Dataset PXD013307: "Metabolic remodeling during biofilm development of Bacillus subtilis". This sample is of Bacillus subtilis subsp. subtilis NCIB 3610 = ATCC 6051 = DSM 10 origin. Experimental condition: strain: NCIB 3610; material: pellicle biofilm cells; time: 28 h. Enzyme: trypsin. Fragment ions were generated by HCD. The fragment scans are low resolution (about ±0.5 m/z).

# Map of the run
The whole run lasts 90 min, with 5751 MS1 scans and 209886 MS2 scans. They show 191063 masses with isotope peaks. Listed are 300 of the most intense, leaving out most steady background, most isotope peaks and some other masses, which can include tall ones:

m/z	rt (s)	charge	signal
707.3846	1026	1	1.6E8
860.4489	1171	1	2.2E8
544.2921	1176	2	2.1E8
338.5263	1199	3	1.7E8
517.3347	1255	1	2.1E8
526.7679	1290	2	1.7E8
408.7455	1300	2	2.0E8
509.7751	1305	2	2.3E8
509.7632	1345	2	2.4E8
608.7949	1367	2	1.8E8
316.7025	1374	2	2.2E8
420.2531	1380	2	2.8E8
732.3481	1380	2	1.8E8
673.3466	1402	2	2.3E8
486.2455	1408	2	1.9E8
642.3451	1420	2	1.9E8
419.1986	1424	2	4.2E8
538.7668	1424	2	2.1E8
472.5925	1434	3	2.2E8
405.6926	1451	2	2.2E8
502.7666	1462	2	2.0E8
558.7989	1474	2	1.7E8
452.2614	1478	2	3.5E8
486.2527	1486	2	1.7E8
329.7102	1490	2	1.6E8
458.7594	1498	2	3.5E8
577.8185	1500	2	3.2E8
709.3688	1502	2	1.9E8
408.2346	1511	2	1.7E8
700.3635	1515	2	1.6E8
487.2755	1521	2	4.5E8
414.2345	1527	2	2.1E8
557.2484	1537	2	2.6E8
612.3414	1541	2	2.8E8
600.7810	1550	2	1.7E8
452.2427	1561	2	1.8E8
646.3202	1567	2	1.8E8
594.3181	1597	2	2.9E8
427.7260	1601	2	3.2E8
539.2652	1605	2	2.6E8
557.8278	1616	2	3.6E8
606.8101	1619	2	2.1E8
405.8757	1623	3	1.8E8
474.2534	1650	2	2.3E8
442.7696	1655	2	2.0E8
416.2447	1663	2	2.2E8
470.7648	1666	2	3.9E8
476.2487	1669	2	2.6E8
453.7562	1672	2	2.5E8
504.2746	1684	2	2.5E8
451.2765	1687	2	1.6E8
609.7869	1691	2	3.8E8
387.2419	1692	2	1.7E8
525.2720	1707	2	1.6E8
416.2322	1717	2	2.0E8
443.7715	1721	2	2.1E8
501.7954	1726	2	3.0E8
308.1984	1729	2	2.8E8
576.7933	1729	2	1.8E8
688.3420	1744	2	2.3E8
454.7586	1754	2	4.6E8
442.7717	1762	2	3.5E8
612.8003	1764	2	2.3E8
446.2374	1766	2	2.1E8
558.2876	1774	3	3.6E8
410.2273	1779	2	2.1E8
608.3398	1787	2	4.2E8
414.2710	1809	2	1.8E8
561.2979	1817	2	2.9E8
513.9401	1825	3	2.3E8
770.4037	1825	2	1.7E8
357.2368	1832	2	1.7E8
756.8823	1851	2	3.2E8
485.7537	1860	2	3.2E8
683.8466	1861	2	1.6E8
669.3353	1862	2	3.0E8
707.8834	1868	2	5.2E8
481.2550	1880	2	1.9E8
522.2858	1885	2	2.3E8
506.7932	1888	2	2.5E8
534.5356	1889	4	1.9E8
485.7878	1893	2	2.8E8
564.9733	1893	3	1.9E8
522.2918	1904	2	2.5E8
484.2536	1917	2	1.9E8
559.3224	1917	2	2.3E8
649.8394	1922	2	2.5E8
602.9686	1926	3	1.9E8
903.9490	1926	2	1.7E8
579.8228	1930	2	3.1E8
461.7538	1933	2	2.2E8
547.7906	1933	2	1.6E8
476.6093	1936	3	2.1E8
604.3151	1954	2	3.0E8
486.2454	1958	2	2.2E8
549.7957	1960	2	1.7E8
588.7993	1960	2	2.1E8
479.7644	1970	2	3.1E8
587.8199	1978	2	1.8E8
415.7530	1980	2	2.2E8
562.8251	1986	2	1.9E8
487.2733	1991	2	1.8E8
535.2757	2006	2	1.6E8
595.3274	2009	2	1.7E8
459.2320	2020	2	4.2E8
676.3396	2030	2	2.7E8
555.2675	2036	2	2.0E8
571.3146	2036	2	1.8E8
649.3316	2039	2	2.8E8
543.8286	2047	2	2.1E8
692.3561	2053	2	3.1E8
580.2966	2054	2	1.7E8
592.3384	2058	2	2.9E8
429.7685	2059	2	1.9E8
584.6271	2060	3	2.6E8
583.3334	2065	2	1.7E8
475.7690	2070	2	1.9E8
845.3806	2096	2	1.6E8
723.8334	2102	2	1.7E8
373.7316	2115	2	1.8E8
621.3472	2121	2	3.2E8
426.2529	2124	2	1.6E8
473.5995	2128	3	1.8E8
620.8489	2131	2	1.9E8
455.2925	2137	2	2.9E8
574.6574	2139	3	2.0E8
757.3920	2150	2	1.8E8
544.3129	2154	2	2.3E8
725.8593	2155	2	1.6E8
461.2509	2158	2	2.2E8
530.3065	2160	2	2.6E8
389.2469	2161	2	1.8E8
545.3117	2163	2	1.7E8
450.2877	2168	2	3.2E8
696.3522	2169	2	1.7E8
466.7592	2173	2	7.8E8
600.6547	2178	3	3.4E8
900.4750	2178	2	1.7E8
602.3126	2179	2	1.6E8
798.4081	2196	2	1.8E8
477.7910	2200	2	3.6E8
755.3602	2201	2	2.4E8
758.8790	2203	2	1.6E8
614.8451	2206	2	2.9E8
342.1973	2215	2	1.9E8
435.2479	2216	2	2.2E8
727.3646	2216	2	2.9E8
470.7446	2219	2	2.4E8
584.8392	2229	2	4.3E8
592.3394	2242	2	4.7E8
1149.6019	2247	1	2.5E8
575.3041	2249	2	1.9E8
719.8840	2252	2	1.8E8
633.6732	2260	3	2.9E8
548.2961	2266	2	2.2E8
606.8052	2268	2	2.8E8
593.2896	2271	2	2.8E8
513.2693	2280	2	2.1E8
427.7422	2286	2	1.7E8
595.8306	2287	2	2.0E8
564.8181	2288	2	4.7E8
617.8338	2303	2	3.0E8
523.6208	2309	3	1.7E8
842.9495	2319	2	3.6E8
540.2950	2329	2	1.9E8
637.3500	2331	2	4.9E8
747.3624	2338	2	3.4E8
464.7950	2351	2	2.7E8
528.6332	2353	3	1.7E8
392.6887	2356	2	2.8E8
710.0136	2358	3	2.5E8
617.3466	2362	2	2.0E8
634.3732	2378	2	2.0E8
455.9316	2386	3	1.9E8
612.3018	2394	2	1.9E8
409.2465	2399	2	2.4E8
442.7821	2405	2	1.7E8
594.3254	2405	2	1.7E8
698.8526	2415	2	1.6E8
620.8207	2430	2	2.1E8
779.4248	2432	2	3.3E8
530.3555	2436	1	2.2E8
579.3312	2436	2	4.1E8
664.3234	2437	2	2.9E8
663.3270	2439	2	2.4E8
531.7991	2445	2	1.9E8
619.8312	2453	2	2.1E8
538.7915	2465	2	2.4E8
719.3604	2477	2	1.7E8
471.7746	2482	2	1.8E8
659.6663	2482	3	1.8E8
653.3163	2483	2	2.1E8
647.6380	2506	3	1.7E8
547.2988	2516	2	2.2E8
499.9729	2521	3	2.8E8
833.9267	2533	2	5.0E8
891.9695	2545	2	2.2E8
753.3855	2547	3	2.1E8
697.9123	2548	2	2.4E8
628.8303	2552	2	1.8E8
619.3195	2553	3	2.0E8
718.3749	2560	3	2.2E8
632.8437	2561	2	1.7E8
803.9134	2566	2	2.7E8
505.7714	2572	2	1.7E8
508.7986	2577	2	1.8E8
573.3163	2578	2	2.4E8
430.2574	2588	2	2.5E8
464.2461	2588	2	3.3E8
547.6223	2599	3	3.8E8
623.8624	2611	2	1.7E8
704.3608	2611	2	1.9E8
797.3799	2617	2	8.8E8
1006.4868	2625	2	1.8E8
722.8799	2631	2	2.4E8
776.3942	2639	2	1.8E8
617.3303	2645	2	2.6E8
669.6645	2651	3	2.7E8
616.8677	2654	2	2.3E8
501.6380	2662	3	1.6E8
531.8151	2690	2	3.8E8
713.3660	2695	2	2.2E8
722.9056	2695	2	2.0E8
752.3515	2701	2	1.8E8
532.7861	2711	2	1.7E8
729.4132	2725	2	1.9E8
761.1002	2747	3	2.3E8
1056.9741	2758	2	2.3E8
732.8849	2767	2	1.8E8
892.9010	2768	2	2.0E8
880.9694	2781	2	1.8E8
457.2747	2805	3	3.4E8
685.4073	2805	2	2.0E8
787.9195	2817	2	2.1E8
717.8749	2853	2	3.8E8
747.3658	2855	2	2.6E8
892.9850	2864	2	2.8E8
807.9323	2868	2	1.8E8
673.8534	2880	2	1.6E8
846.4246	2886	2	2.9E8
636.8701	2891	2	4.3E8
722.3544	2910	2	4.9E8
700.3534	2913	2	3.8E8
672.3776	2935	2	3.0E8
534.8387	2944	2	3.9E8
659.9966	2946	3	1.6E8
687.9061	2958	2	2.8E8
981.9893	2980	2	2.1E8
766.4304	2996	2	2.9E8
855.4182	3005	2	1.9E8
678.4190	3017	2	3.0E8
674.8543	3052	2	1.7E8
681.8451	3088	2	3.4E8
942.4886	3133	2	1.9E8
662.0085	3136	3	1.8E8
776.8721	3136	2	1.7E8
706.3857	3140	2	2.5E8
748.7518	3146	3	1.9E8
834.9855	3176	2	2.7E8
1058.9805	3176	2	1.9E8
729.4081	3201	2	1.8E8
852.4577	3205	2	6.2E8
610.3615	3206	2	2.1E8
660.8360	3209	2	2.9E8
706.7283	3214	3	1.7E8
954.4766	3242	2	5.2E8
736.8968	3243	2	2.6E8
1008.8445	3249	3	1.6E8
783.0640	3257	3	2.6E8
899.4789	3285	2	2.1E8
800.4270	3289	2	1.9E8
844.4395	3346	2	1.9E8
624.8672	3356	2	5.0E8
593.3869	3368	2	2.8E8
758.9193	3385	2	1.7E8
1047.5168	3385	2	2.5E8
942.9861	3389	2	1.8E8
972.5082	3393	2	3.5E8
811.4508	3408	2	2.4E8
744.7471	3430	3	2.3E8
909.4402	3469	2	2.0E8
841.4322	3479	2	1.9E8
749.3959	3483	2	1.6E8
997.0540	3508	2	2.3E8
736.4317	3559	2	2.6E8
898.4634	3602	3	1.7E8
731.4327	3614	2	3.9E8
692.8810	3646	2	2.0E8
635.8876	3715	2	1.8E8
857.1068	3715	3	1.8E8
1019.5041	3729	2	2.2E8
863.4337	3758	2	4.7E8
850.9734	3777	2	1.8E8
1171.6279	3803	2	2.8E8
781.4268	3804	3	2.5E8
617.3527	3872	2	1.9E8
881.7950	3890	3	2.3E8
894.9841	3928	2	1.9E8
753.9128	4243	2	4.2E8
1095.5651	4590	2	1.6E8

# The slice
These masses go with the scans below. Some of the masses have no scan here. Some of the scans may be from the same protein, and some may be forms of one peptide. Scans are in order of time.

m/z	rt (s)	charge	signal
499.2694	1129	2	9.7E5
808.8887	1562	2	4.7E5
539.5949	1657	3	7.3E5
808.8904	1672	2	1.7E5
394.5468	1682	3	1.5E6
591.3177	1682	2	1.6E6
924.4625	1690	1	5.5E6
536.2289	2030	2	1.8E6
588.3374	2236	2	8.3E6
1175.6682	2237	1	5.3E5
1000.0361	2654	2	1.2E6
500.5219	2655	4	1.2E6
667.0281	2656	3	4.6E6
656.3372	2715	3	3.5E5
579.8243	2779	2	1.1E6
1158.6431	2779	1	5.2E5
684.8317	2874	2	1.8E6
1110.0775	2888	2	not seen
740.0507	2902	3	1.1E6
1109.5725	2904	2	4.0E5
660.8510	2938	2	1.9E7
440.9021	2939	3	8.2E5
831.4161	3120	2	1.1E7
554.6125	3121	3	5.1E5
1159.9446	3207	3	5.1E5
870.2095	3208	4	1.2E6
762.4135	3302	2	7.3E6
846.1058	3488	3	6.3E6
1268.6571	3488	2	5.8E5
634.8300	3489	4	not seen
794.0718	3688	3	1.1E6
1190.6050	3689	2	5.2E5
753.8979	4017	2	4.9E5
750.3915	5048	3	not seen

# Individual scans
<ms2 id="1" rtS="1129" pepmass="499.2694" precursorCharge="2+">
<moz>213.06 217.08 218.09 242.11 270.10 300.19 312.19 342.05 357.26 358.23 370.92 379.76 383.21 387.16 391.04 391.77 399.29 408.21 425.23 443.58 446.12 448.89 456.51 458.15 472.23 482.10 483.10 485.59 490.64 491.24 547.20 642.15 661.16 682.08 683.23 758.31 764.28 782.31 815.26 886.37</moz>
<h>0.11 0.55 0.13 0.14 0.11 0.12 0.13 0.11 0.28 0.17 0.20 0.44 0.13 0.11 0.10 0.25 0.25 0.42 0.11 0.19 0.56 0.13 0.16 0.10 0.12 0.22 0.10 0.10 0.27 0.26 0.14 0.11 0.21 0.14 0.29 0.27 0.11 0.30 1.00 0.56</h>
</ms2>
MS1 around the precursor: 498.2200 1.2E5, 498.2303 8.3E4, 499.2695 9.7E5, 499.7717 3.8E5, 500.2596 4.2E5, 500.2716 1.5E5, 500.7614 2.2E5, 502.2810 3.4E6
Leading candidate: SEVSHTPLK
Match confidence: probable
Source protein: Uncharacterized HTH-type transcriptional regulator YdzF (ydzF, O31494)
Peak assignments: y(3) 357.26, y(4) 458.15, b(2) 217.08, y(2)-H2O 242.11

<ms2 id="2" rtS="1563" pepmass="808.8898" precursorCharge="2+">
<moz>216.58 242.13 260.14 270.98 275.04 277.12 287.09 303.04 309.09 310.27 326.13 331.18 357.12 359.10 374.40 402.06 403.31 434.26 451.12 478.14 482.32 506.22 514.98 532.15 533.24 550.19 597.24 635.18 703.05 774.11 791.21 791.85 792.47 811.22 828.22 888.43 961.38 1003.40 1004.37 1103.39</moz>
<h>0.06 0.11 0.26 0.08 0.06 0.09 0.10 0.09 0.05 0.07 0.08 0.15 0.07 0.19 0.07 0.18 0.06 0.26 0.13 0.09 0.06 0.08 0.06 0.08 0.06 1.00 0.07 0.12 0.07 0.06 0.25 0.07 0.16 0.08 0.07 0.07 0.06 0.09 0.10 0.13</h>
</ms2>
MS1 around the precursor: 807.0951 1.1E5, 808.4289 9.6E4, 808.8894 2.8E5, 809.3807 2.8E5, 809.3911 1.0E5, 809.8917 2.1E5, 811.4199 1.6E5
Leading candidate: MGAAAIVDGQGNAADQK
Match confidence: confident
Source protein: Membrane protein NfeD1b (nfeD1, P54465)
Peak assignments: y(2) 275.04, y(5) 532.15, y(9) 888.43, y(10) 1003.40, b(3) 260.14, b(4) 331.18, b(5) 402.06, b(3)-H2O 242.13, b(7)-NH3 597.24, a(4) 303.04

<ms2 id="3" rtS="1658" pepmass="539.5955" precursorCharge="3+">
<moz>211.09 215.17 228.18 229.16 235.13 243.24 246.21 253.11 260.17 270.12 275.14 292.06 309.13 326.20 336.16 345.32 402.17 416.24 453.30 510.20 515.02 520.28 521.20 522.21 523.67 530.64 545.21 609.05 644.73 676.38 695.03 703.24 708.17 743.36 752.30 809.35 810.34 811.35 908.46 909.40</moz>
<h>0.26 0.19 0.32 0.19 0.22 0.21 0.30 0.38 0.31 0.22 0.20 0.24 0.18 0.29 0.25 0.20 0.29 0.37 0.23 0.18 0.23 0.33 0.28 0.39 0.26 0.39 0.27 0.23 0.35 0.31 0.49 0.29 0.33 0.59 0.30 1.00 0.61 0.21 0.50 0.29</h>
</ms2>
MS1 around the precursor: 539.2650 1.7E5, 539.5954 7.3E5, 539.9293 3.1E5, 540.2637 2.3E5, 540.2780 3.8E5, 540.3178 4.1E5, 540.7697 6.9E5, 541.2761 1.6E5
The same neutral mass as scan 2, at another charge, but 2 min later. The peaks in common include that scan's b(3), b(5) and y(2).
Leading candidate: MGAAAIVDGQGNAADQK
Match confidence: probable
Source protein: Membrane protein NfeD1b (nfeD1, P54465)
Peak assignments: y(2) 275.14, y(7) 703.24, y(8)++ 416.24, y(16)++ 743.36, b(3) 260.17, b(5) 402.17

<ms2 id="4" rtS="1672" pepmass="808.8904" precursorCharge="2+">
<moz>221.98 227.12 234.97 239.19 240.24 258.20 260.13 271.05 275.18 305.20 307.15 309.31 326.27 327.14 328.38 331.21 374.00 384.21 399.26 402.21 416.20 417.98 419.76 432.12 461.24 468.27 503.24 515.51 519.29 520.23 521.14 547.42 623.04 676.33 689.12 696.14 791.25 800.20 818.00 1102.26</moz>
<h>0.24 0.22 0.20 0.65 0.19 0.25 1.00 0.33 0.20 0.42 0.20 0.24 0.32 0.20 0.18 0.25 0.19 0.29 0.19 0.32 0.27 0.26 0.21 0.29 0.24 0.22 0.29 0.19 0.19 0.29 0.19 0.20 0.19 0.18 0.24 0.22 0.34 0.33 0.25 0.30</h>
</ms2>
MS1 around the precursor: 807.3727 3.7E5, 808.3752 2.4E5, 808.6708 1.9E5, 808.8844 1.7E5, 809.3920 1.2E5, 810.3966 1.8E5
The same precursor as scan 2, but 2 min later. The peaks in common include scan 2's b(3), b(4), b(5) and y(2).
Leading candidate: MGAAAIVDGQGNAADQK
Match confidence: probable
Source protein: Membrane protein NfeD1b (nfeD1, P54465)
Peak assignments: y(2) 275.18, y(4) 461.24, y(8)++ 416.20, b(3) 260.13, b(4) 331.21, b(5) 402.21, y(2)-NH3 258.20, b(5)-H2O 384.21, parent-H2O++ 800.20

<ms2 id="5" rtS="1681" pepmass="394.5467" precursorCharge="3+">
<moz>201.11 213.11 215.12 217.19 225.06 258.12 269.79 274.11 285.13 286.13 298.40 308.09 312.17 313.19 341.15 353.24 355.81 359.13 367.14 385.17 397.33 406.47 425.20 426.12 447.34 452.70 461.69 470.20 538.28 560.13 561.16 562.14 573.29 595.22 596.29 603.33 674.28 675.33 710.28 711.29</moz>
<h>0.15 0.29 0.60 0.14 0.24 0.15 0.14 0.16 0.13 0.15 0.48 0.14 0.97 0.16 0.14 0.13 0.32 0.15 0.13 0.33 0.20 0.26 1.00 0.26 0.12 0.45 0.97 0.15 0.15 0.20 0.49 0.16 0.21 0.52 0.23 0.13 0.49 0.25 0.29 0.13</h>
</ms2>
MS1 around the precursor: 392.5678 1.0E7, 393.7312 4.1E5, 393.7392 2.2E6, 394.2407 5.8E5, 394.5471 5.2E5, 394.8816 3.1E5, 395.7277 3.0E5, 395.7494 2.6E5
Leading candidate: ELQTDGLIHR
Match confidence: confident
Source protein: Uncharacterized HTH-type transcriptional regulator YdzF (ydzF, O31494)
Peak assignments: y(2) 312.17, y(3) 425.20, y(3)++ 213.11, y(4) 538.28, y(4)++ 269.79, y(5) 595.22, y(5)++ 298.40, y(6) 710.28, y(6)++ 355.81, y(7)++ 406.47, y(8)++ 470.20, b(2)-H2O 225.06, a(2) 215.12, y(3) 13C 426.12, y(5) 13C 596.29, y(6) 13C 711.29

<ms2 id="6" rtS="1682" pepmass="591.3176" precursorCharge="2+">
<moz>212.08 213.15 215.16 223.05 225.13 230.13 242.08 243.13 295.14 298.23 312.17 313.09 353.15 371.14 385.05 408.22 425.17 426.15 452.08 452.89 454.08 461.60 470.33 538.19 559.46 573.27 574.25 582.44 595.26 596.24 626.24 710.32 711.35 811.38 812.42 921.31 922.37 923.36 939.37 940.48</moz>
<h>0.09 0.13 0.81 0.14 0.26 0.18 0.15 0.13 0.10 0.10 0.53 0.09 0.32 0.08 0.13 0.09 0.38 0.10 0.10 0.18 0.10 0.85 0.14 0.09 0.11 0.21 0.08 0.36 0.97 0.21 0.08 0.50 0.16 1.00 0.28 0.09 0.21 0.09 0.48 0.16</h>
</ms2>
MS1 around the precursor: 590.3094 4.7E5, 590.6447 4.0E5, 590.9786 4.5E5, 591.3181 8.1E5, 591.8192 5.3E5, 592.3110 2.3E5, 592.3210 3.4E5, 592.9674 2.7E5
The same neutral mass as scan 5, in a different charge state and at about the same time. Recurring here: scan 5's y(2), y(3), y(4), y(5), y(5)++, y(6) and y(8)++.
Leading candidate: ELQTDGLIHR
Match confidence: confident
Source protein: Uncharacterized HTH-type transcriptional regulator YdzF (ydzF, O31494)
Peak assignments: y(2) 312.17, y(3) 425.17, y(4) 538.19, y(5) 595.26, y(5)++ 298.23, y(6) 710.32, y(7) 811.38, y(8) 939.37, y(8)++ 470.33, b(3) 371.14, y(2)-NH3 295.14, y(3)-NH3 408.22, y(8)-NH3 922.37, b(2)-H2O 225.13, b(3)-H2O 353.15, b(6)-H2O 626.24, a(2) 215.16, parent-H2O++ 582.44, y(3) 13C 426.15, y(5) 13C 596.24, y(6) 13C 711.35, y(7) 13C 812.42, y(8)-NH3 13C 923.36, y(8) 13C 940.48

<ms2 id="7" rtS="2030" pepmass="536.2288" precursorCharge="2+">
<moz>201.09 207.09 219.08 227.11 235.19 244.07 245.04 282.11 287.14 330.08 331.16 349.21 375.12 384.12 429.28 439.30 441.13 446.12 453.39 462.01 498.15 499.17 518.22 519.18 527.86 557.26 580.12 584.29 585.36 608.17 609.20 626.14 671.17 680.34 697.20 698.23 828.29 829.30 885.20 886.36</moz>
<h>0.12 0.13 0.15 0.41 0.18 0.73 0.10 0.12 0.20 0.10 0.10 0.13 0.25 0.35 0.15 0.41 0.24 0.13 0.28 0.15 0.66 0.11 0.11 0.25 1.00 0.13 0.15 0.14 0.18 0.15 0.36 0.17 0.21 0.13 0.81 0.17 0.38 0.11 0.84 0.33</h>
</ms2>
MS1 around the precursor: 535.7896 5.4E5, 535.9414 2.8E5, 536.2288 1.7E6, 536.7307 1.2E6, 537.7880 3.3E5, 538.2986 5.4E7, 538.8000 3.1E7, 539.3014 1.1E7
Leading candidate: WGMAQGGPHM
Match confidence: confident
Source protein: Uncharacterized HTH-type transcriptional regulator YdzF (ydzF, O31494)
Peak assignments: y(2) 287.14, y(3) 384.12, y(4) 441.13, y(5) 498.15, y(6) 626.14, y(7) 697.20, y(7)++ 349.21, y(8) 828.29, y(9) 885.20, b(2) 244.07, b(3) 375.12, b(4) 446.12, y(6)-NH3 609.20, b(5)-NH3 557.26, b(7)-NH3 671.17, y(5) 13C 499.17, y(7) 13C 698.23, y(8) 13C 829.30, y(9) 13C 886.36

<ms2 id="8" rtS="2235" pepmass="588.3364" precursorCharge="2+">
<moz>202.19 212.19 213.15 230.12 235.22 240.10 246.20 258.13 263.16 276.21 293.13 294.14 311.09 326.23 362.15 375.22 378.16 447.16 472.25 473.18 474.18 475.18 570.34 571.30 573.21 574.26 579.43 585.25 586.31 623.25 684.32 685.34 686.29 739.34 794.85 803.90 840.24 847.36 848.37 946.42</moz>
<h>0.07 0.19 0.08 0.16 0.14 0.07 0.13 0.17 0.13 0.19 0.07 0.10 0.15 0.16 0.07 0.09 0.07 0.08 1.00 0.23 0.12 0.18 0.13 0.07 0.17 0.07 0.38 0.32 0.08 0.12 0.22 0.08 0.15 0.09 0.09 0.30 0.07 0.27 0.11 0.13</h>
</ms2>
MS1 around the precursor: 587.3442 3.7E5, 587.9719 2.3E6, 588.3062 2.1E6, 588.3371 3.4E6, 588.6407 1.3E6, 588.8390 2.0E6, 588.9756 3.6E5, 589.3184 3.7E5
Leading candidate: QTVYVIPVEK
Match confidence: confident
Source protein: Membrane protein NfeD1b (nfeD1, P54465)
Peak assignments: y(3) 375.22, y(4) 472.25, y(5) 585.25, y(5)++ 293.13, y(6) 684.32, y(7) 847.36, y(8) 946.42, b(2) 230.12, y(2)-H2O 258.13, b(3)-H2O 311.09, b(4)-NH3 475.18, b(5)-H2O 573.21, b(6)-H2O 686.29, a(2) 202.19, parent-H2O++ 579.43, y(4) 13C 473.18, y(5) 13C 586.31, y(6) 13C 685.34, y(7) 13C 848.37

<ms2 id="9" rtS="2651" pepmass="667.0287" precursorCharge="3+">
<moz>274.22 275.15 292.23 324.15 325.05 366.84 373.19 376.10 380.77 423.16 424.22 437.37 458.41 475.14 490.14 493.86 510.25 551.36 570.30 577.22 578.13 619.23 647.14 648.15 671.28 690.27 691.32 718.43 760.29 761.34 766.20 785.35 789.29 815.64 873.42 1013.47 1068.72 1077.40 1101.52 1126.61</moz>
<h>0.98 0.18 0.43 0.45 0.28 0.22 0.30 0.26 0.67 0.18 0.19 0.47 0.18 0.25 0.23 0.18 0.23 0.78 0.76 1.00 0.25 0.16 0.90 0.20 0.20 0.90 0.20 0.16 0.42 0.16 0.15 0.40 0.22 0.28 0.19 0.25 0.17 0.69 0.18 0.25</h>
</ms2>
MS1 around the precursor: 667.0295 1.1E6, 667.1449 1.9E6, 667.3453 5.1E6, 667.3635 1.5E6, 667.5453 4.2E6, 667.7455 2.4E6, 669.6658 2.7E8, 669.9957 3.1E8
Leading candidate: DAHADHIILDINTPGGLVK
Match confidence: confident
Source protein: Membrane protein NfeD1b (nfeD1, P54465)
Peak assignments: y(6) 570.30, y(7) 671.28, y(8) 785.35, y(10) 1013.47, y(11) 1126.61, b(5) 510.25, b(6) 647.14, b(7) 760.29, b(7)++ 380.77, b(8) 873.42, b(8)++ 437.37, b(9)++ 493.86, b(10) 1101.52, b(10)++ 551.36, a(6) 619.23, b(3) or b(6)++ 324.15, b(6) 13C 648.15, b(7) 13C 761.34

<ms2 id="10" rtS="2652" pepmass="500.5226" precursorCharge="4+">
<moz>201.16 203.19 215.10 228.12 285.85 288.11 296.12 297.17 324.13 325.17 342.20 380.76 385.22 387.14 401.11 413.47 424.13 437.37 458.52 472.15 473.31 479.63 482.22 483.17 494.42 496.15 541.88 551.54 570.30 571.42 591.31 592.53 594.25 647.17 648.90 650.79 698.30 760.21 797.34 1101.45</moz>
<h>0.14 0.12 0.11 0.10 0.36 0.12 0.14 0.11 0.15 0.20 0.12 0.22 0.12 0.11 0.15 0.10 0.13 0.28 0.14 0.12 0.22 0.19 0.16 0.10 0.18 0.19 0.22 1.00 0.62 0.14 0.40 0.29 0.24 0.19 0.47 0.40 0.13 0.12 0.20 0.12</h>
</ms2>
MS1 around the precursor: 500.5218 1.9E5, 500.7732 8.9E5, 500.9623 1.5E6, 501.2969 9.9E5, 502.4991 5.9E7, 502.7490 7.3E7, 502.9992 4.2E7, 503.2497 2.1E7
The same neutral mass as scan 9, at another charge and at about the same time. The peaks in common include scan 9's b(6), b(7), b(7)++, b(8)++, b(10), b(10)++ and y(6).
Leading candidate: DAHADHIILDINTPGGLVK
Match confidence: probable
Source protein: Membrane protein NfeD1b (nfeD1, P54465)
Peak assignments: y(5) 473.31, y(6) 570.30, y(6)++ 285.85, b(3) 324.13, b(6) 647.17, b(7) 760.21, b(7)++ 380.76, b(8)++ 437.37, b(10) 1101.45, b(10)++ 551.54, y(2)-H2O 228.12, y(3)-NH3 342.20, a(3) 296.12, a(5) 482.22, parent-H2O++++ 496.15, y(6) 13C 571.42

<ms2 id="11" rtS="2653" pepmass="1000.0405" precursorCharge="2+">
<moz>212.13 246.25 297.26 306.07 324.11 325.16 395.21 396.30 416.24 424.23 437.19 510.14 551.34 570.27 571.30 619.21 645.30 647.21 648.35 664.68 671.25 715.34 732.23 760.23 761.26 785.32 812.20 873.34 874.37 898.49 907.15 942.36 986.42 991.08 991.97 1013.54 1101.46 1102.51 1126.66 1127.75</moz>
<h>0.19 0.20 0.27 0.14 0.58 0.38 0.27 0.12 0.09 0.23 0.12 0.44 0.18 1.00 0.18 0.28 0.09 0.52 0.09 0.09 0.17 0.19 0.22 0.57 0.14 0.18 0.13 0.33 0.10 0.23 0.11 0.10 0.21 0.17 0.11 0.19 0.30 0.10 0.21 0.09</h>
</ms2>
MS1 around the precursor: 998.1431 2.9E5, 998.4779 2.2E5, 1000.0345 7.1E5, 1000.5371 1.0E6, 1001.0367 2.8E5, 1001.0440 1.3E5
The same neutral mass as scan 9, at another charge and at about the same time. Recurring here: scan 9's b(8), b(10), b(10)++, y(6), y(7), y(8), y(10) and y(11).
Leading candidate: DAHADHIILDINTPGGLVK
Match confidence: confident
Source protein: Membrane protein NfeD1b (nfeD1, P54465)
Peak assignments: y(2) 246.25, y(4) 416.24, y(6) 570.27, y(7) 671.25, y(8) 785.32, y(9) 898.49, y(10) 1013.54, y(11) 1126.66, y(17)++ 907.15, b(3) 324.11, b(4) 395.21, b(5) 510.14, b(6) 647.21, b(7) 760.23, b(8) 873.34, b(9) 986.42, b(10) 1101.46, b(10)++ 551.34, b(13)++ 715.34, b(3)-H2O 306.07, a(6) 619.21, a(7) 732.23, parent-H2O++ 991.08, y(6) 13C 571.30, b(6) 13C 648.35, b(7) 13C 761.26, b(8) 13C 874.37, b(10) 13C 1102.51, y(11) 13C 1127.75

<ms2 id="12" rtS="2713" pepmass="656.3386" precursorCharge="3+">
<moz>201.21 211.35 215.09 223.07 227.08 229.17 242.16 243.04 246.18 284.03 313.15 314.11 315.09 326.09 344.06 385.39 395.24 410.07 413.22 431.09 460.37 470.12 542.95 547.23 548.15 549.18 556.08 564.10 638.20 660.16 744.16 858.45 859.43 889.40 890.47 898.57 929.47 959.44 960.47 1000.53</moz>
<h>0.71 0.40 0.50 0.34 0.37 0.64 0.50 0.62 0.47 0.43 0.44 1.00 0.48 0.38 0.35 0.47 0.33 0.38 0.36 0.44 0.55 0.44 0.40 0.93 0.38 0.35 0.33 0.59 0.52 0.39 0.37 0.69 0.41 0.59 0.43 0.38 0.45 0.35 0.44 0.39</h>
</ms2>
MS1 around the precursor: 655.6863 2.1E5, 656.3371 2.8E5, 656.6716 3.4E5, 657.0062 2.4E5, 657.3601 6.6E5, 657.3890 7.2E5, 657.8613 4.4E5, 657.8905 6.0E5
Leading candidate: AIEVGYSEGTADNLSTLVK
Match confidence: confident
Source protein: Membrane protein NfeD1b (nfeD1, P54465)
Peak assignments: y(2) 246.18, y(4) 460.37, y(5) 547.23, y(6) 660.16, y(8) 889.40, y(9) 960.47, b(3) 314.11, b(4) 413.22, b(5) 470.12, y(5) 13C 548.15, y(8) 13C 890.47

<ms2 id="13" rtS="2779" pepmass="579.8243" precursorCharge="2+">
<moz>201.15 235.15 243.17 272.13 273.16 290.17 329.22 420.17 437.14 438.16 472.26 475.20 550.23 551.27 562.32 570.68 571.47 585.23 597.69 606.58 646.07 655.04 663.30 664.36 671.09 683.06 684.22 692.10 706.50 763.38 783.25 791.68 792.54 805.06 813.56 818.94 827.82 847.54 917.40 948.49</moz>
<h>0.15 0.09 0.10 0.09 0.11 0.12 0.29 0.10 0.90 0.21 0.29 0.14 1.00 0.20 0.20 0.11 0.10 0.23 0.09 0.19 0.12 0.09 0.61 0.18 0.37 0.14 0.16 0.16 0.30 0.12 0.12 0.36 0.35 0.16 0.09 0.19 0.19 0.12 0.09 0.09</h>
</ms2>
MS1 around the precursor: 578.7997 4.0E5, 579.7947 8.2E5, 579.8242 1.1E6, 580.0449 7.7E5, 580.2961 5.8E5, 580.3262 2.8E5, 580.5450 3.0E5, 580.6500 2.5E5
Compared with scan 8, the neutral mass is about 17.02 Da lighter. Recurring here: that scan's y(4), y(5), y(6) and y(7).
Leading candidate: [-17.0265]-QTVYVIPVEK
Match confidence: probable
Source protein: Membrane protein NfeD1b (nfeD1, P54465)
Peak assignments: y(4) 472.26, y(5) 585.23, y(6) 684.22, y(7) 847.54, b(4) 475.20, parent-H2O++ 570.68

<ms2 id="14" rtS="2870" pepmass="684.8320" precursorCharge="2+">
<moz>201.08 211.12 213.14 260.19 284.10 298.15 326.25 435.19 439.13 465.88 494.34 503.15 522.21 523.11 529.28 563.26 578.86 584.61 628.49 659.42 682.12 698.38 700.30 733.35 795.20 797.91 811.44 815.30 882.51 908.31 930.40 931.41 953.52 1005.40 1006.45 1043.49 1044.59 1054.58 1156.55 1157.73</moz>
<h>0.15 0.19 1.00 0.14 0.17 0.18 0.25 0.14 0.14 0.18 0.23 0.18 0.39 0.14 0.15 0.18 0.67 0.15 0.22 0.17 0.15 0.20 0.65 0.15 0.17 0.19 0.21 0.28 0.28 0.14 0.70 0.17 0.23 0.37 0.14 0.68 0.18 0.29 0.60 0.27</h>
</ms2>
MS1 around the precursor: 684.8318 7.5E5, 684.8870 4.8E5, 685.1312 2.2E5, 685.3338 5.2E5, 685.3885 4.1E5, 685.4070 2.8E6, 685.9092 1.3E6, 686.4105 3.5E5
Leading candidate: SLYPLIDEMC[+57.0215]K
Match confidence: probable
Source protein: Uncharacterized HTH-type transcriptional regulator YdzF (ydzF, O31494)
Peak assignments: y(5) 682.12, y(6) 795.20, y(7) 908.31, y(8) 1005.40, y(8)++ 503.15, b(2) 201.08, a(6) 659.42, y(8) 13C 1006.45

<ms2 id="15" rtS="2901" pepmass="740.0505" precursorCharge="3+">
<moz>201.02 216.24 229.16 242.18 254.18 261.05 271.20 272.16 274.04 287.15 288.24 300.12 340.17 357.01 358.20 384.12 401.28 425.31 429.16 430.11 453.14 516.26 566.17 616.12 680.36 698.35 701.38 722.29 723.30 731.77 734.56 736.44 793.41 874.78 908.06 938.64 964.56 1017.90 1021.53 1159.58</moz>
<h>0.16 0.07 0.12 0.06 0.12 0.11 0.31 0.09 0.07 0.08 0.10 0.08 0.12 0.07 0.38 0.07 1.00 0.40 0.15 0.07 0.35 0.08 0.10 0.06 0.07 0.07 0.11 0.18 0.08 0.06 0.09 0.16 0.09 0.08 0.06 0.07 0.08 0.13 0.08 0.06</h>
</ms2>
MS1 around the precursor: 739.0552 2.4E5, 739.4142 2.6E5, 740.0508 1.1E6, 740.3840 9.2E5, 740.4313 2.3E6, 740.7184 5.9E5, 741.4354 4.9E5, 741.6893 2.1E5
Leading candidate: ALSAGAYIALQADHIYMAPGGK
Match confidence: confident
Source protein: Membrane protein NfeD1b (nfeD1, P54465)
Peak assignments: y(3) 261.05, y(4) 358.20, y(5) 429.16, y(7) 723.30, y(11) 1159.58, y(14)++ 736.44, y(15)++ 793.41, y(18)++ 938.64, y(20)++ 1017.90, b(12)++ 566.17, y(4)-H2O 340.17, b(3)-H2O 254.18, b(6)-H2O 453.14

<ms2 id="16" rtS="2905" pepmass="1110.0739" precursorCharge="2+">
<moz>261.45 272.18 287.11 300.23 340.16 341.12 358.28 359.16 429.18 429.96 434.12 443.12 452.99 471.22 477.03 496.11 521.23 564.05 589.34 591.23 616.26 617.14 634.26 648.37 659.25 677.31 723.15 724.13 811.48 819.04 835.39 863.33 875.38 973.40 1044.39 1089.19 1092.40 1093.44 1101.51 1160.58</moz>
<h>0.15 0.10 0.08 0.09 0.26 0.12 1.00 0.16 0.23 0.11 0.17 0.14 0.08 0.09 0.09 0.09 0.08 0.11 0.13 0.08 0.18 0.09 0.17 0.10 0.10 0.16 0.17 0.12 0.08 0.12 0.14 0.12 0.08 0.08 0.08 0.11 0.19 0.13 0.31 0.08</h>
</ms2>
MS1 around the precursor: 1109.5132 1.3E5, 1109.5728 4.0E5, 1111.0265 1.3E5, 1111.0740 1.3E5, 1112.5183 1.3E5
Leading candidate: ALSAGAYIALQADHIYMAPGGK picked at isotope +1
Match confidence: probable
Source protein: Membrane protein NfeD1b (nfeD1, P54465)
Peak assignments: y(4) 358.28, y(5) 429.18, y(7) 723.15, y(9) 973.40, b(3) 272.18, b(6) 471.22, b(7) 634.26, y(4)-H2O 340.16, b(7)-H2O 616.26, a(6) 443.12, parent-NH3++ 1101.51, y(4) 13C 359.16, b(7)-H2O 13C 617.14

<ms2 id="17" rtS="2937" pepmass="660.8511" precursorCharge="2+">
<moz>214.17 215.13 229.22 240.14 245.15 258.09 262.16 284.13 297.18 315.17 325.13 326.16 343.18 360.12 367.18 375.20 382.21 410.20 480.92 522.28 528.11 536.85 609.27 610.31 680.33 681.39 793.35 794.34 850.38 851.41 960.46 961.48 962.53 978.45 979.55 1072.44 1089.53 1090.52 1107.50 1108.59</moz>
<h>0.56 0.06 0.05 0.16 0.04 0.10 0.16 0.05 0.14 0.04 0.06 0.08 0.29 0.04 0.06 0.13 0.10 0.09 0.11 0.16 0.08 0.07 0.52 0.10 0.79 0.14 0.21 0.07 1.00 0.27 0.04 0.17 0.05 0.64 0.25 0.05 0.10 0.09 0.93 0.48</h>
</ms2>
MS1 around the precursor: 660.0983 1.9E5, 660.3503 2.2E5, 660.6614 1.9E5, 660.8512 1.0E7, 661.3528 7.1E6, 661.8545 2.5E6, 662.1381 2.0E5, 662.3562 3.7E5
Leading candidate: NVEQGLASFLSR
Match confidence: confident
Source protein: Membrane protein NfeD1b (nfeD1, P54465)
Peak assignments: y(2) 262.16, y(3) 375.20, y(4) 522.28, y(5) 609.27, y(6) 680.33, y(7) 793.35, y(8) 850.38, y(9) 978.45, y(10) 1107.50, b(2) 214.17, b(3) 343.18, b(5) 528.11, y(2)-NH3 245.15, y(9)-H2O 960.46, y(9)-NH3 961.48, y(9)-H2O++ 480.92, y(10)-H2O 1089.53, b(3)-H2O 325.13, b(3)-NH3 326.16, a(3) 315.17, y(5) 13C 610.31, y(6) 13C 681.39, y(7) 13C 794.34, y(8) 13C 851.41, y(9)-NH3 13C 962.53, y(9) 13C 979.55, y(10) 13C 1108.59

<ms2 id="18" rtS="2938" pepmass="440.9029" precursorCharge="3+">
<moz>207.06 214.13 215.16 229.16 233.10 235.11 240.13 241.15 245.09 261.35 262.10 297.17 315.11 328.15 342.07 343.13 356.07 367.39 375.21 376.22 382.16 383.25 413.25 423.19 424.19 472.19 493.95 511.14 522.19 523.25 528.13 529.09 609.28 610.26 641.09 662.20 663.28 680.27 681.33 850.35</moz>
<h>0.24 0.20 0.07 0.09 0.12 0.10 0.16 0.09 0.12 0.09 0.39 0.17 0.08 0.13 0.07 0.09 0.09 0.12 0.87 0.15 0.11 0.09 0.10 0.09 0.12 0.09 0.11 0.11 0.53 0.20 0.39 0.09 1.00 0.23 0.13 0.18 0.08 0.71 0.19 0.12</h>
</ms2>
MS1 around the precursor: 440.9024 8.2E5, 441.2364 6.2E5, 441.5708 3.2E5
Same neutral mass as scan 17, at another charge and at about the same time. Recurring here: scan 17's b(3), b(5), y(2), y(3), y(4), y(5), y(6) and y(8).
Leading candidate: NVEQGLASFLSR
Match confidence: confident
Source protein: Membrane protein NfeD1b (nfeD1, P54465)
Peak assignments: y(2) 262.10, y(3) 375.21, y(4) 522.19, y(5) 609.28, y(6) 680.27, y(8) 850.35, b(2) 214.13, b(3) 343.13, b(5) 528.13, b(6) 641.09, b(5)-NH3 511.14, a(3) 315.11, y(3) 13C 376.22, y(4) 13C 523.25, b(5) 13C 529.09, y(5) 13C 610.26, y(6) 13C 681.33

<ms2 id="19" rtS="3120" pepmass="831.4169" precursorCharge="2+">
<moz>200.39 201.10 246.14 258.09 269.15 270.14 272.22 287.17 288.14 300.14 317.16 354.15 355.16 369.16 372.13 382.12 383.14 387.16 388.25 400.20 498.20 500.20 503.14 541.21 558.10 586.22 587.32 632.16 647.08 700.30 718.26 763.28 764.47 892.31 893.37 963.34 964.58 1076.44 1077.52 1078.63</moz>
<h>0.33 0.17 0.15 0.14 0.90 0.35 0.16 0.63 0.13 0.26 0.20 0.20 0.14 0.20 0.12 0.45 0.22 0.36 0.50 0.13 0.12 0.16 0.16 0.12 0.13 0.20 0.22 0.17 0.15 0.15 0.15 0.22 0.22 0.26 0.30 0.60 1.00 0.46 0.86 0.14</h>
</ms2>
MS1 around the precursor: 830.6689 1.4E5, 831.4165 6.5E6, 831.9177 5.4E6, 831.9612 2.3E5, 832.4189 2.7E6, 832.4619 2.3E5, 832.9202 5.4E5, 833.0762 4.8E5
Leading candidate: AQSLWLAEMEDAAVK
Match confidence: confident
Source protein: Membrane protein NfeD1b (nfeD1, P54465)
Peak assignments: y(2) 246.14, y(3) 317.16, y(4) 388.25, y(5) 503.14, y(6) 632.16, y(7) 763.28, y(8) 892.31, y(9) 963.34, y(10) 1076.44, b(3) 287.17, b(4) 400.20, b(5) 586.22, y(3)-NH3 300.14, a(4) 372.13, b(4)-H2O or y(7)++ 382.12

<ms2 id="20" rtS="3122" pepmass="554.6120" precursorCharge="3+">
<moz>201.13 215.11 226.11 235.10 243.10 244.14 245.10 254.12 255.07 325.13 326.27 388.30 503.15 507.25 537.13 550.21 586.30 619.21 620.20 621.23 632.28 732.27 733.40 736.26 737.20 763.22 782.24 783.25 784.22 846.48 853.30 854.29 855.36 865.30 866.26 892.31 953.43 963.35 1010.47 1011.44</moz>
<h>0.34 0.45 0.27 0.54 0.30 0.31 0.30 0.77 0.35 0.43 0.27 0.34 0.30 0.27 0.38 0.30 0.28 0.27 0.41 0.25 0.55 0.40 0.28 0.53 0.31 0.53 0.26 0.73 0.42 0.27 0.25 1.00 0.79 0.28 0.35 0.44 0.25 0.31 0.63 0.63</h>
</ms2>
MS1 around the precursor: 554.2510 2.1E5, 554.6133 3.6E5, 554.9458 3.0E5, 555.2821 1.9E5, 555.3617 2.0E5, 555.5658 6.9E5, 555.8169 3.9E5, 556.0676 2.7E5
The same neutral mass as scan 19, in a different charge state and at about the same time. The peaks in common include scan 19's b(5), y(4), y(5), y(6), y(7), y(8) and y(9).
Leading candidate: AQSLWLAEMEDAAVK
Match confidence: confident
Source protein: Membrane protein NfeD1b (nfeD1, P54465)
Peak assignments: y(4) 388.30, y(5) 503.15, y(6) 632.28, y(7) 763.22, y(8) 892.31, y(9) 963.35, y(13)++ 732.27, b(5) 586.30, b(9)-H2O++ or b(9)-NH3++ 507.25

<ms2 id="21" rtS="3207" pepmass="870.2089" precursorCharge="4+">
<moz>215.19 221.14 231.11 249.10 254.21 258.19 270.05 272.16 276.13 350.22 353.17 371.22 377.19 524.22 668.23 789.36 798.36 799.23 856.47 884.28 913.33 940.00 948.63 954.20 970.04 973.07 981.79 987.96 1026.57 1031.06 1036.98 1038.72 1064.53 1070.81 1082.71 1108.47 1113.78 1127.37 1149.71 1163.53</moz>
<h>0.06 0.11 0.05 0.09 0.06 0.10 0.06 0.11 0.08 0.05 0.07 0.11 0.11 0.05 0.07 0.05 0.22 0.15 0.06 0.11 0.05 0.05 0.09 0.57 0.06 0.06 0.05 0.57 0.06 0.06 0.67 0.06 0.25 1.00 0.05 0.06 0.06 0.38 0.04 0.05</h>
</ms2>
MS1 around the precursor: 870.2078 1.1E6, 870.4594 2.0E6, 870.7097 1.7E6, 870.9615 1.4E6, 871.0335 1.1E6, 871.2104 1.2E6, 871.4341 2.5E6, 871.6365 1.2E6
Leading candidate: VGITFTPLRPSGTVIIDDERLDVVSEGSFTEK
Match confidence: confident
Source protein: Membrane protein NfeD1b (nfeD1, P54465)
Peak assignments: y(2) 276.13, y(3) 377.19, y(4) 524.22, y(6) 668.23, y(8) 884.28, y(14)++ 798.36, y(16)++ 913.33, y(17)++ 970.04, y(18)++ 1026.57, y(26)+++ 954.20, y(27)+++ 987.96, y(28)+++ 1036.98, y(31)+++ 1127.37, b(3) 270.05, b(4) 371.22, b(10) 1082.71, y(2)-H2O 258.19, b(4)-H2O 353.17, b(10)-H2O or y(10)-H2O 1064.53

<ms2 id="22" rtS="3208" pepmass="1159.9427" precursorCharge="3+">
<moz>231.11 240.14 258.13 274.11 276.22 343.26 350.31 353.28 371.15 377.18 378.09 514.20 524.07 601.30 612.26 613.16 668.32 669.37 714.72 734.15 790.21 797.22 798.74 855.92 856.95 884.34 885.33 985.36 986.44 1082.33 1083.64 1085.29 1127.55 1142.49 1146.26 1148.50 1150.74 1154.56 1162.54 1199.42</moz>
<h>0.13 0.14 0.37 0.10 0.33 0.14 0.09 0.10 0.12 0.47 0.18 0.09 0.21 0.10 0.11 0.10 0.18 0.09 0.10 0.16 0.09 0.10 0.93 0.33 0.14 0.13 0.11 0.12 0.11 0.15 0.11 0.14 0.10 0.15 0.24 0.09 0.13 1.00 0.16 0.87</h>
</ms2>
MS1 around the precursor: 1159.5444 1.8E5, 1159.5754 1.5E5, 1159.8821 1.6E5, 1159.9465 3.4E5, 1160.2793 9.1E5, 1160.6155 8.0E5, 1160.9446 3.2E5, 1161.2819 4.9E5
Same neutral mass as scan 21, at another charge and at about the same time. Shared peaks include scan 21's b(4), y(2), y(3), y(4), y(6) and y(8).
Leading candidate: VGITFTPLRPSGTVIIDDERLDVVSEGSFTEK
Match confidence: probable
Source protein: Membrane protein NfeD1b (nfeD1, P54465)
Peak assignments: y(2) 276.22, y(3) 377.18, y(4) 524.07, y(6) 668.32, y(7) 797.22, y(8) 884.34, y(10) 1082.33, y(13)++ 734.15, y(15)++ 855.92, b(4) 371.15, y(2)-H2O 258.13, b(4)-H2O 353.28, b(6)-H2O 601.30, a(4) 343.26, y(6) 13C 669.37

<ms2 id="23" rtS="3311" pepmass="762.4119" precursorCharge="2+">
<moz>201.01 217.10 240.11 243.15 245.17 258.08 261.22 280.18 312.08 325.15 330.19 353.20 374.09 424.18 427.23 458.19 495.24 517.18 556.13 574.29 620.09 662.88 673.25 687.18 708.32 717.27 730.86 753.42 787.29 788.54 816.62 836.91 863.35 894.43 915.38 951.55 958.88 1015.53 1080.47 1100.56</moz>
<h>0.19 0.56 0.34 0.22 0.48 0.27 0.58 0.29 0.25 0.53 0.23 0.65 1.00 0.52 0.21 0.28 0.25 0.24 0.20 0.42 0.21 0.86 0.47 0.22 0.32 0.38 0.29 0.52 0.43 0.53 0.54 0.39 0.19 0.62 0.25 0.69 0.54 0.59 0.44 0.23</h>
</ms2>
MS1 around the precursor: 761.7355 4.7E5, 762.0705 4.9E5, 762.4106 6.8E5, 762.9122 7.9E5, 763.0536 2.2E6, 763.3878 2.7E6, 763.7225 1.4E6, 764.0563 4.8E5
Leading candidate: QAPFEYTLSLIGGK
Match confidence: confident
Source protein: Uncharacterized HTH-type transcriptional regulator YdzF (ydzF, O31494)
Peak assignments: y(3) 261.22, y(4) 374.09, y(6) 574.29, y(7) 687.18, y(8) 788.54, y(9) 951.55, y(10) 1080.47, y(12)++ 662.88, y(3)-H2O 243.15, b(3)-NH3 280.18, b(4)-NH3 427.23, b(5)-NH3 556.13, parent-H2O++ 753.42

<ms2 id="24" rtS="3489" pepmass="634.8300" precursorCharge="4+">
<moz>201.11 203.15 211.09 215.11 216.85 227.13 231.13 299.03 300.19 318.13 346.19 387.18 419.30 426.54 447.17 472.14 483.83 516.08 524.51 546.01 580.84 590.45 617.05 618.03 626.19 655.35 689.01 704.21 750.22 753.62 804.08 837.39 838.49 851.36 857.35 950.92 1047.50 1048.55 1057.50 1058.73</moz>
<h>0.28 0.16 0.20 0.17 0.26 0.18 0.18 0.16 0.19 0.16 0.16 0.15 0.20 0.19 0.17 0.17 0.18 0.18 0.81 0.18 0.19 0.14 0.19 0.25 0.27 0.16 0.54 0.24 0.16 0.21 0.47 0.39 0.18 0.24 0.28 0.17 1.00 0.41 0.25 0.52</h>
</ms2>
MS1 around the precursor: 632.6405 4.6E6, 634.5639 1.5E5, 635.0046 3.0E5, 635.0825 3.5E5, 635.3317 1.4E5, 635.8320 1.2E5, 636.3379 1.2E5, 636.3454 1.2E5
Leading candidate: SAIDMADLITESEIPVTAYVNKR
Match confidence: confident
Source protein: Membrane protein NfeD1b (nfeD1, P54465)
Peak assignments: y(6) 750.22, y(7) 851.36, y(9) 1047.50, y(9)++ 524.51, y(13)++ 753.62, y(14)++ 804.08, b(4) 387.18, b(7) 704.21, b(11)++ or y(10)++ 580.84, y(12)++ or b(13)++ 689.01, y(9) 13C 1048.55

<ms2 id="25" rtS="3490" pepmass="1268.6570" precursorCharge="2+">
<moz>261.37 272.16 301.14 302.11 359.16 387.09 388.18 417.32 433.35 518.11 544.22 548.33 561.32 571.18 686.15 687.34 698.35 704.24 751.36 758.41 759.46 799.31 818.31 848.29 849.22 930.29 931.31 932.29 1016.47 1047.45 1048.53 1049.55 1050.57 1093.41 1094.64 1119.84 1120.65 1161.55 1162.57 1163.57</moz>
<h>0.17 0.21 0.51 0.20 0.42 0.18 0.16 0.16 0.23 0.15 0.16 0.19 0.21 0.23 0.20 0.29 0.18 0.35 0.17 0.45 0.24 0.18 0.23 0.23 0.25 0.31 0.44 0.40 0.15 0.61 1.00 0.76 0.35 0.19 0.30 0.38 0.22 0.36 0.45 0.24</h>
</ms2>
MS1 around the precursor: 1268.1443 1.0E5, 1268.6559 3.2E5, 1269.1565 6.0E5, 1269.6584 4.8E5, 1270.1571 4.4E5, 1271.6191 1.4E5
The same neutral mass as scan 24, in a different charge state and at about the same time. Shared peaks include scan 24's b(4), b(7) and y(9).
Leading candidate: SAIDMADLITESEIPVTAYVNKR
Match confidence: probable
Source protein: Membrane protein NfeD1b (nfeD1, P54465)
Peak assignments: y(3) 417.32, y(9) 1047.45, b(3) 272.16, b(4) 387.09, b(5) 518.11, b(7) 704.24, b(9) 930.29, b(6)-H2O 571.18, b(7)-H2O 686.15, b(8)-H2O 799.31, a(4) 359.16

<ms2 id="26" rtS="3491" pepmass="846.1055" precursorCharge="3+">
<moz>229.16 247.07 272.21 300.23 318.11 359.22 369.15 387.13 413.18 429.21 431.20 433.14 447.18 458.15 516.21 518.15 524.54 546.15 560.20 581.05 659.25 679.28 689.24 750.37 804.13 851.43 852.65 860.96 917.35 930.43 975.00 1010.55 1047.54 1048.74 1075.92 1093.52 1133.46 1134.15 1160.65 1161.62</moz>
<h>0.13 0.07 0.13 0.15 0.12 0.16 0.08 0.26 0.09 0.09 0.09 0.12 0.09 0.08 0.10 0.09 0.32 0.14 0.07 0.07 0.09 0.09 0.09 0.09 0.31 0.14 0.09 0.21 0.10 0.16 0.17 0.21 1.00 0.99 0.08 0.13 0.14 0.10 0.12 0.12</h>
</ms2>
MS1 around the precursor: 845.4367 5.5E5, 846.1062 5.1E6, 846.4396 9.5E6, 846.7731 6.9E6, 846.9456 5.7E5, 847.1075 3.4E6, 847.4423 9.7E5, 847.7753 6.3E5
Same neutral mass as scan 24, in a different charge state and at about the same time. Shared peaks include that scan's b(4), y(6), y(7), y(9), y(9)++ and y(14)++.
Leading candidate: SAIDMADLITESEIPVTAYVNKR
Match confidence: confident
Source protein: Membrane protein NfeD1b (nfeD1, P54465)
Peak assignments: y(4) 516.21, y(5) 679.28, y(6) 750.37, y(7) 851.43, y(9) 1047.54, y(9)++ 524.54, y(10) 1160.65, y(14)++ 804.13, y(15)++ 860.96, y(16)++ 917.35, y(17)++ 975.00, y(19)++ 1075.92, y(20)++ 1133.46, b(3) 272.21, b(4) 387.13, b(5) 518.15, b(9) 930.43, b(4)-H2O 369.15, b(13)++ or y(12)++ 689.24

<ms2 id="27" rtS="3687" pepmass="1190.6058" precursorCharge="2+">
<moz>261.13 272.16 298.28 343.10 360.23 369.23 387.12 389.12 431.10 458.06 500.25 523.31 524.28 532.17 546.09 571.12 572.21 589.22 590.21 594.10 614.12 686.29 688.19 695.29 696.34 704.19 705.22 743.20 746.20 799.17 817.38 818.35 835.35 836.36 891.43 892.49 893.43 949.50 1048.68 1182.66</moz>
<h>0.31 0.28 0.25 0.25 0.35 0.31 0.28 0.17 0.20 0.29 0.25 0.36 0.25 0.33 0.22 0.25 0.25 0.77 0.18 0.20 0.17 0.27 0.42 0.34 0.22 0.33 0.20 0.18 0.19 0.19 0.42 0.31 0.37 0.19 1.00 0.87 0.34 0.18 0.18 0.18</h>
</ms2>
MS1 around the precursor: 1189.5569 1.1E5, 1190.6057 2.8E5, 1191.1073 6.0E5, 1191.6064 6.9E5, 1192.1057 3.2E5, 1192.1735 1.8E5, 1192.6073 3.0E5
Against scan 24, this peptide measures about 156.09 Da lighter. The peaks in common include scan 24's b(4) and b(7). Moved by the same mass: that scan's y(7) to 695.29 (y(6) here), y(9) to 891.43 (y(8) here).
Leading candidate: SAIDMADLITESEIPVTAYVNK
Match confidence: confident
Source protein: Membrane protein NfeD1b (nfeD1, P54465)
Peak assignments: y(2) 261.13, y(3) 360.23, y(4) 523.31, y(6) 695.29, y(8) 891.43, b(3) 272.16, b(4) 387.12, b(6) 589.22, b(7) 704.19, b(8) 817.38, y(3)-NH3 343.10, b(4)-H2O 369.23, b(5)-H2O 500.25, b(6)-H2O 571.12, b(6)-NH3 572.21, b(7)-H2O 686.29, b(6) 13C 590.21

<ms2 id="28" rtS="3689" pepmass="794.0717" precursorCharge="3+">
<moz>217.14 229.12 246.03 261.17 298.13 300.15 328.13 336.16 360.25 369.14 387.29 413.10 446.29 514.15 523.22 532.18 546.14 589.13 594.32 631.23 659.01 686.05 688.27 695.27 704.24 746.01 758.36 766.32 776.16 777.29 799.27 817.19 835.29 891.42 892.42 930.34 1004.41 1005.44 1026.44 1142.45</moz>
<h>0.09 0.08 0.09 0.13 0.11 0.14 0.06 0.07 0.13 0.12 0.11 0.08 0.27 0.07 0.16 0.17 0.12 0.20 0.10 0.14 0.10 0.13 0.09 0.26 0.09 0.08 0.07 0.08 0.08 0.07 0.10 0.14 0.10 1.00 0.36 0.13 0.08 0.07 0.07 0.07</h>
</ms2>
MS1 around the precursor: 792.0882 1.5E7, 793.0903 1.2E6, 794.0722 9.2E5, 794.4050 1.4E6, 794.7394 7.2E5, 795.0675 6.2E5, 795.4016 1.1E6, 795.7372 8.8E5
The same neutral mass as scan 27, at another charge and at about the same time. Recurring here: that scan's b(6), b(7), b(8), y(2), y(3), y(4), y(6) and y(8).
Leading candidate: SAIDMADLITESEIPVTAYVNK
Match confidence: confident
Source protein: Membrane protein NfeD1b (nfeD1, P54465)
Peak assignments: y(2) 261.17, y(3) 360.25, y(4) 523.22, y(5) 594.32, y(6) 695.27, y(8) 891.42, y(8)++ 446.29, y(9) 1004.41, b(4) 387.29, b(6) 589.13, b(7) 704.24, b(8) 817.19, b(9) 930.34, b(4)-H2O 369.14, b(8)-H2O 799.27, b(11)-H2O 1142.45, y(8) 13C 892.42

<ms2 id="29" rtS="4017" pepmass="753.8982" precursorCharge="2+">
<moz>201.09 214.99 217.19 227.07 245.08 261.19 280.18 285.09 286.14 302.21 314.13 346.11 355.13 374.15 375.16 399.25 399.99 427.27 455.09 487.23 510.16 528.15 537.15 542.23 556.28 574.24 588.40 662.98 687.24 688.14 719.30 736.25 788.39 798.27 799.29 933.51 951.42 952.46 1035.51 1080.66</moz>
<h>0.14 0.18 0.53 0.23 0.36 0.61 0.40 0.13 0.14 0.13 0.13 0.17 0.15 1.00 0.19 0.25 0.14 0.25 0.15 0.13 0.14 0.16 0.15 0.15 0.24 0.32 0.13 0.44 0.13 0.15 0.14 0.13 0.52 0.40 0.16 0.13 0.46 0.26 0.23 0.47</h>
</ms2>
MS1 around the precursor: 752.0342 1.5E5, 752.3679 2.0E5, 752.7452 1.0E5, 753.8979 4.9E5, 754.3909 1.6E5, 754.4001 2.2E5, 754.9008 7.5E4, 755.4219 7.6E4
Relative to scan 23, this peptide measures about 17.03 Da lighter. The peaks in common include that scan's y(3), y(4), y(6), y(8), y(9), y(10) and y(12)++.
Leading candidate: [-17.0265]-QAPFEYTLSLIGGK
Match confidence: confident
Source protein: Uncharacterized HTH-type transcriptional regulator YdzF (ydzF, O31494)
Peak assignments: y(3) 261.19, y(4) 374.15, y(5) 487.23, y(6) 574.24, y(8) 788.39, y(9) 951.42, y(10) 1080.66, y(12)++ 662.98, b(3) 280.18, b(4) 427.27, b(5) 556.28, b(6) 719.30, b(8) 933.51, a(4) 399.25, y(4) 13C 375.16, y(9) 13C 952.46

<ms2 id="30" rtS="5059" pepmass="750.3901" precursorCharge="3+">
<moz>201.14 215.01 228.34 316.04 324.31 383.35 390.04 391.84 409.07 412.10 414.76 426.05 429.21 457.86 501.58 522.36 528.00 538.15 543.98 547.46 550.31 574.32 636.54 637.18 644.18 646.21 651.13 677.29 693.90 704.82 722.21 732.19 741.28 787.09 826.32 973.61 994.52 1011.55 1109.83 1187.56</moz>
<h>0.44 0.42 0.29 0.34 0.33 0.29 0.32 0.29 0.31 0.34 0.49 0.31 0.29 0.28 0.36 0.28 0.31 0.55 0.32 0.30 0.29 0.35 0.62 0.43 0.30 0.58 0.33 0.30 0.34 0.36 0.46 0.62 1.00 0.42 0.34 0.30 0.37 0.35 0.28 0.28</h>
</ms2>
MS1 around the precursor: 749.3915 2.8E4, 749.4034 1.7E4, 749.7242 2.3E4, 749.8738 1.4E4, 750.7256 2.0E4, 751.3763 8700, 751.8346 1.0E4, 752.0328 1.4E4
Leading candidate: unidentified

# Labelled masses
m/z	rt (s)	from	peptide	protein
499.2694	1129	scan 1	SEVSHTPLK	ydzF
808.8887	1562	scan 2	MGAAAIVDGQGNAADQK	nfeD1
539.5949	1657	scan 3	MGAAAIVDGQGNAADQK	nfeD1
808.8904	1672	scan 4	MGAAAIVDGQGNAADQK	nfeD1
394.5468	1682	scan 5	ELQTDGLIHR	ydzF
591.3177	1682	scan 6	ELQTDGLIHR	ydzF
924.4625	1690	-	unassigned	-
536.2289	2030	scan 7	WGMAQGGPHM	ydzF
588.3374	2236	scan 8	QTVYVIPVEK	nfeD1
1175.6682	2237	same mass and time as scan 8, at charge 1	QTVYVIPVEK	nfeD1
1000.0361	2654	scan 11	DAHADHIILDINTPGGLVK	nfeD1
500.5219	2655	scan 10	DAHADHIILDINTPGGLVK	nfeD1
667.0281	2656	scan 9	DAHADHIILDINTPGGLVK	nfeD1
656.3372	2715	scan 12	AIEVGYSEGTADNLSTLVK	nfeD1
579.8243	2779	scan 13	[-17.0265]-QTVYVIPVEK	nfeD1
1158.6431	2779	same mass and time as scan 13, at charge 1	[-17.0265]-QTVYVIPVEK	nfeD1
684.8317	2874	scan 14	SLYPLIDEMC[+57.0215]K	ydzF
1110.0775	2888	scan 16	ALSAGAYIALQADHIYMAPGGK picked at isotope +1	nfeD1
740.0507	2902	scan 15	ALSAGAYIALQADHIYMAPGGK	nfeD1
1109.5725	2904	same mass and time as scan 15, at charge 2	ALSAGAYIALQADHIYMAPGGK	nfeD1
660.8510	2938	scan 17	NVEQGLASFLSR	nfeD1
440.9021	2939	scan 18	NVEQGLASFLSR	nfeD1
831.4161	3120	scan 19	AQSLWLAEMEDAAVK	nfeD1
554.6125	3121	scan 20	AQSLWLAEMEDAAVK	nfeD1
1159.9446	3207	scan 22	VGITFTPLRPSGTVIIDDERLDVVSEGSFTEK	nfeD1
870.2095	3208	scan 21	VGITFTPLRPSGTVIIDDERLDVVSEGSFTEK	nfeD1
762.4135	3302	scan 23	QAPFEYTLSLIGGK	ydzF
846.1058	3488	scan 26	SAIDMADLITESEIPVTAYVNKR	nfeD1
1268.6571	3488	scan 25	SAIDMADLITESEIPVTAYVNKR	nfeD1
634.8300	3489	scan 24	SAIDMADLITESEIPVTAYVNKR	nfeD1
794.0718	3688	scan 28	SAIDMADLITESEIPVTAYVNK	nfeD1
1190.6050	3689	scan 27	SAIDMADLITESEIPVTAYVNK	nfeD1
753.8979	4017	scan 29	[-17.0265]-QAPFEYTLSLIGGK	ydzF
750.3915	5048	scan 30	unassigned	-

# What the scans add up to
- Scans 1, 5, 6, 7, 14, 23 and 29: 5 peptides of Uncharacterized HTH-type transcriptional regulator YdzF (ydzF, O31494). These scans cover residues 9-22, 60-78 and 89-109 of its 109 residues.
- Scans 2, 3, 4, 8, 9, 10, 11, 12, 13, 15, 16, 17, 18, 19, 20, 21, 22, 24, 25, 26, 27 and 28: 10 peptides of Membrane protein NfeD1b (nfeD1, P54465). These scans cover residues 31-52, 59-154, 190-208 and 387-418 of its 437 residues.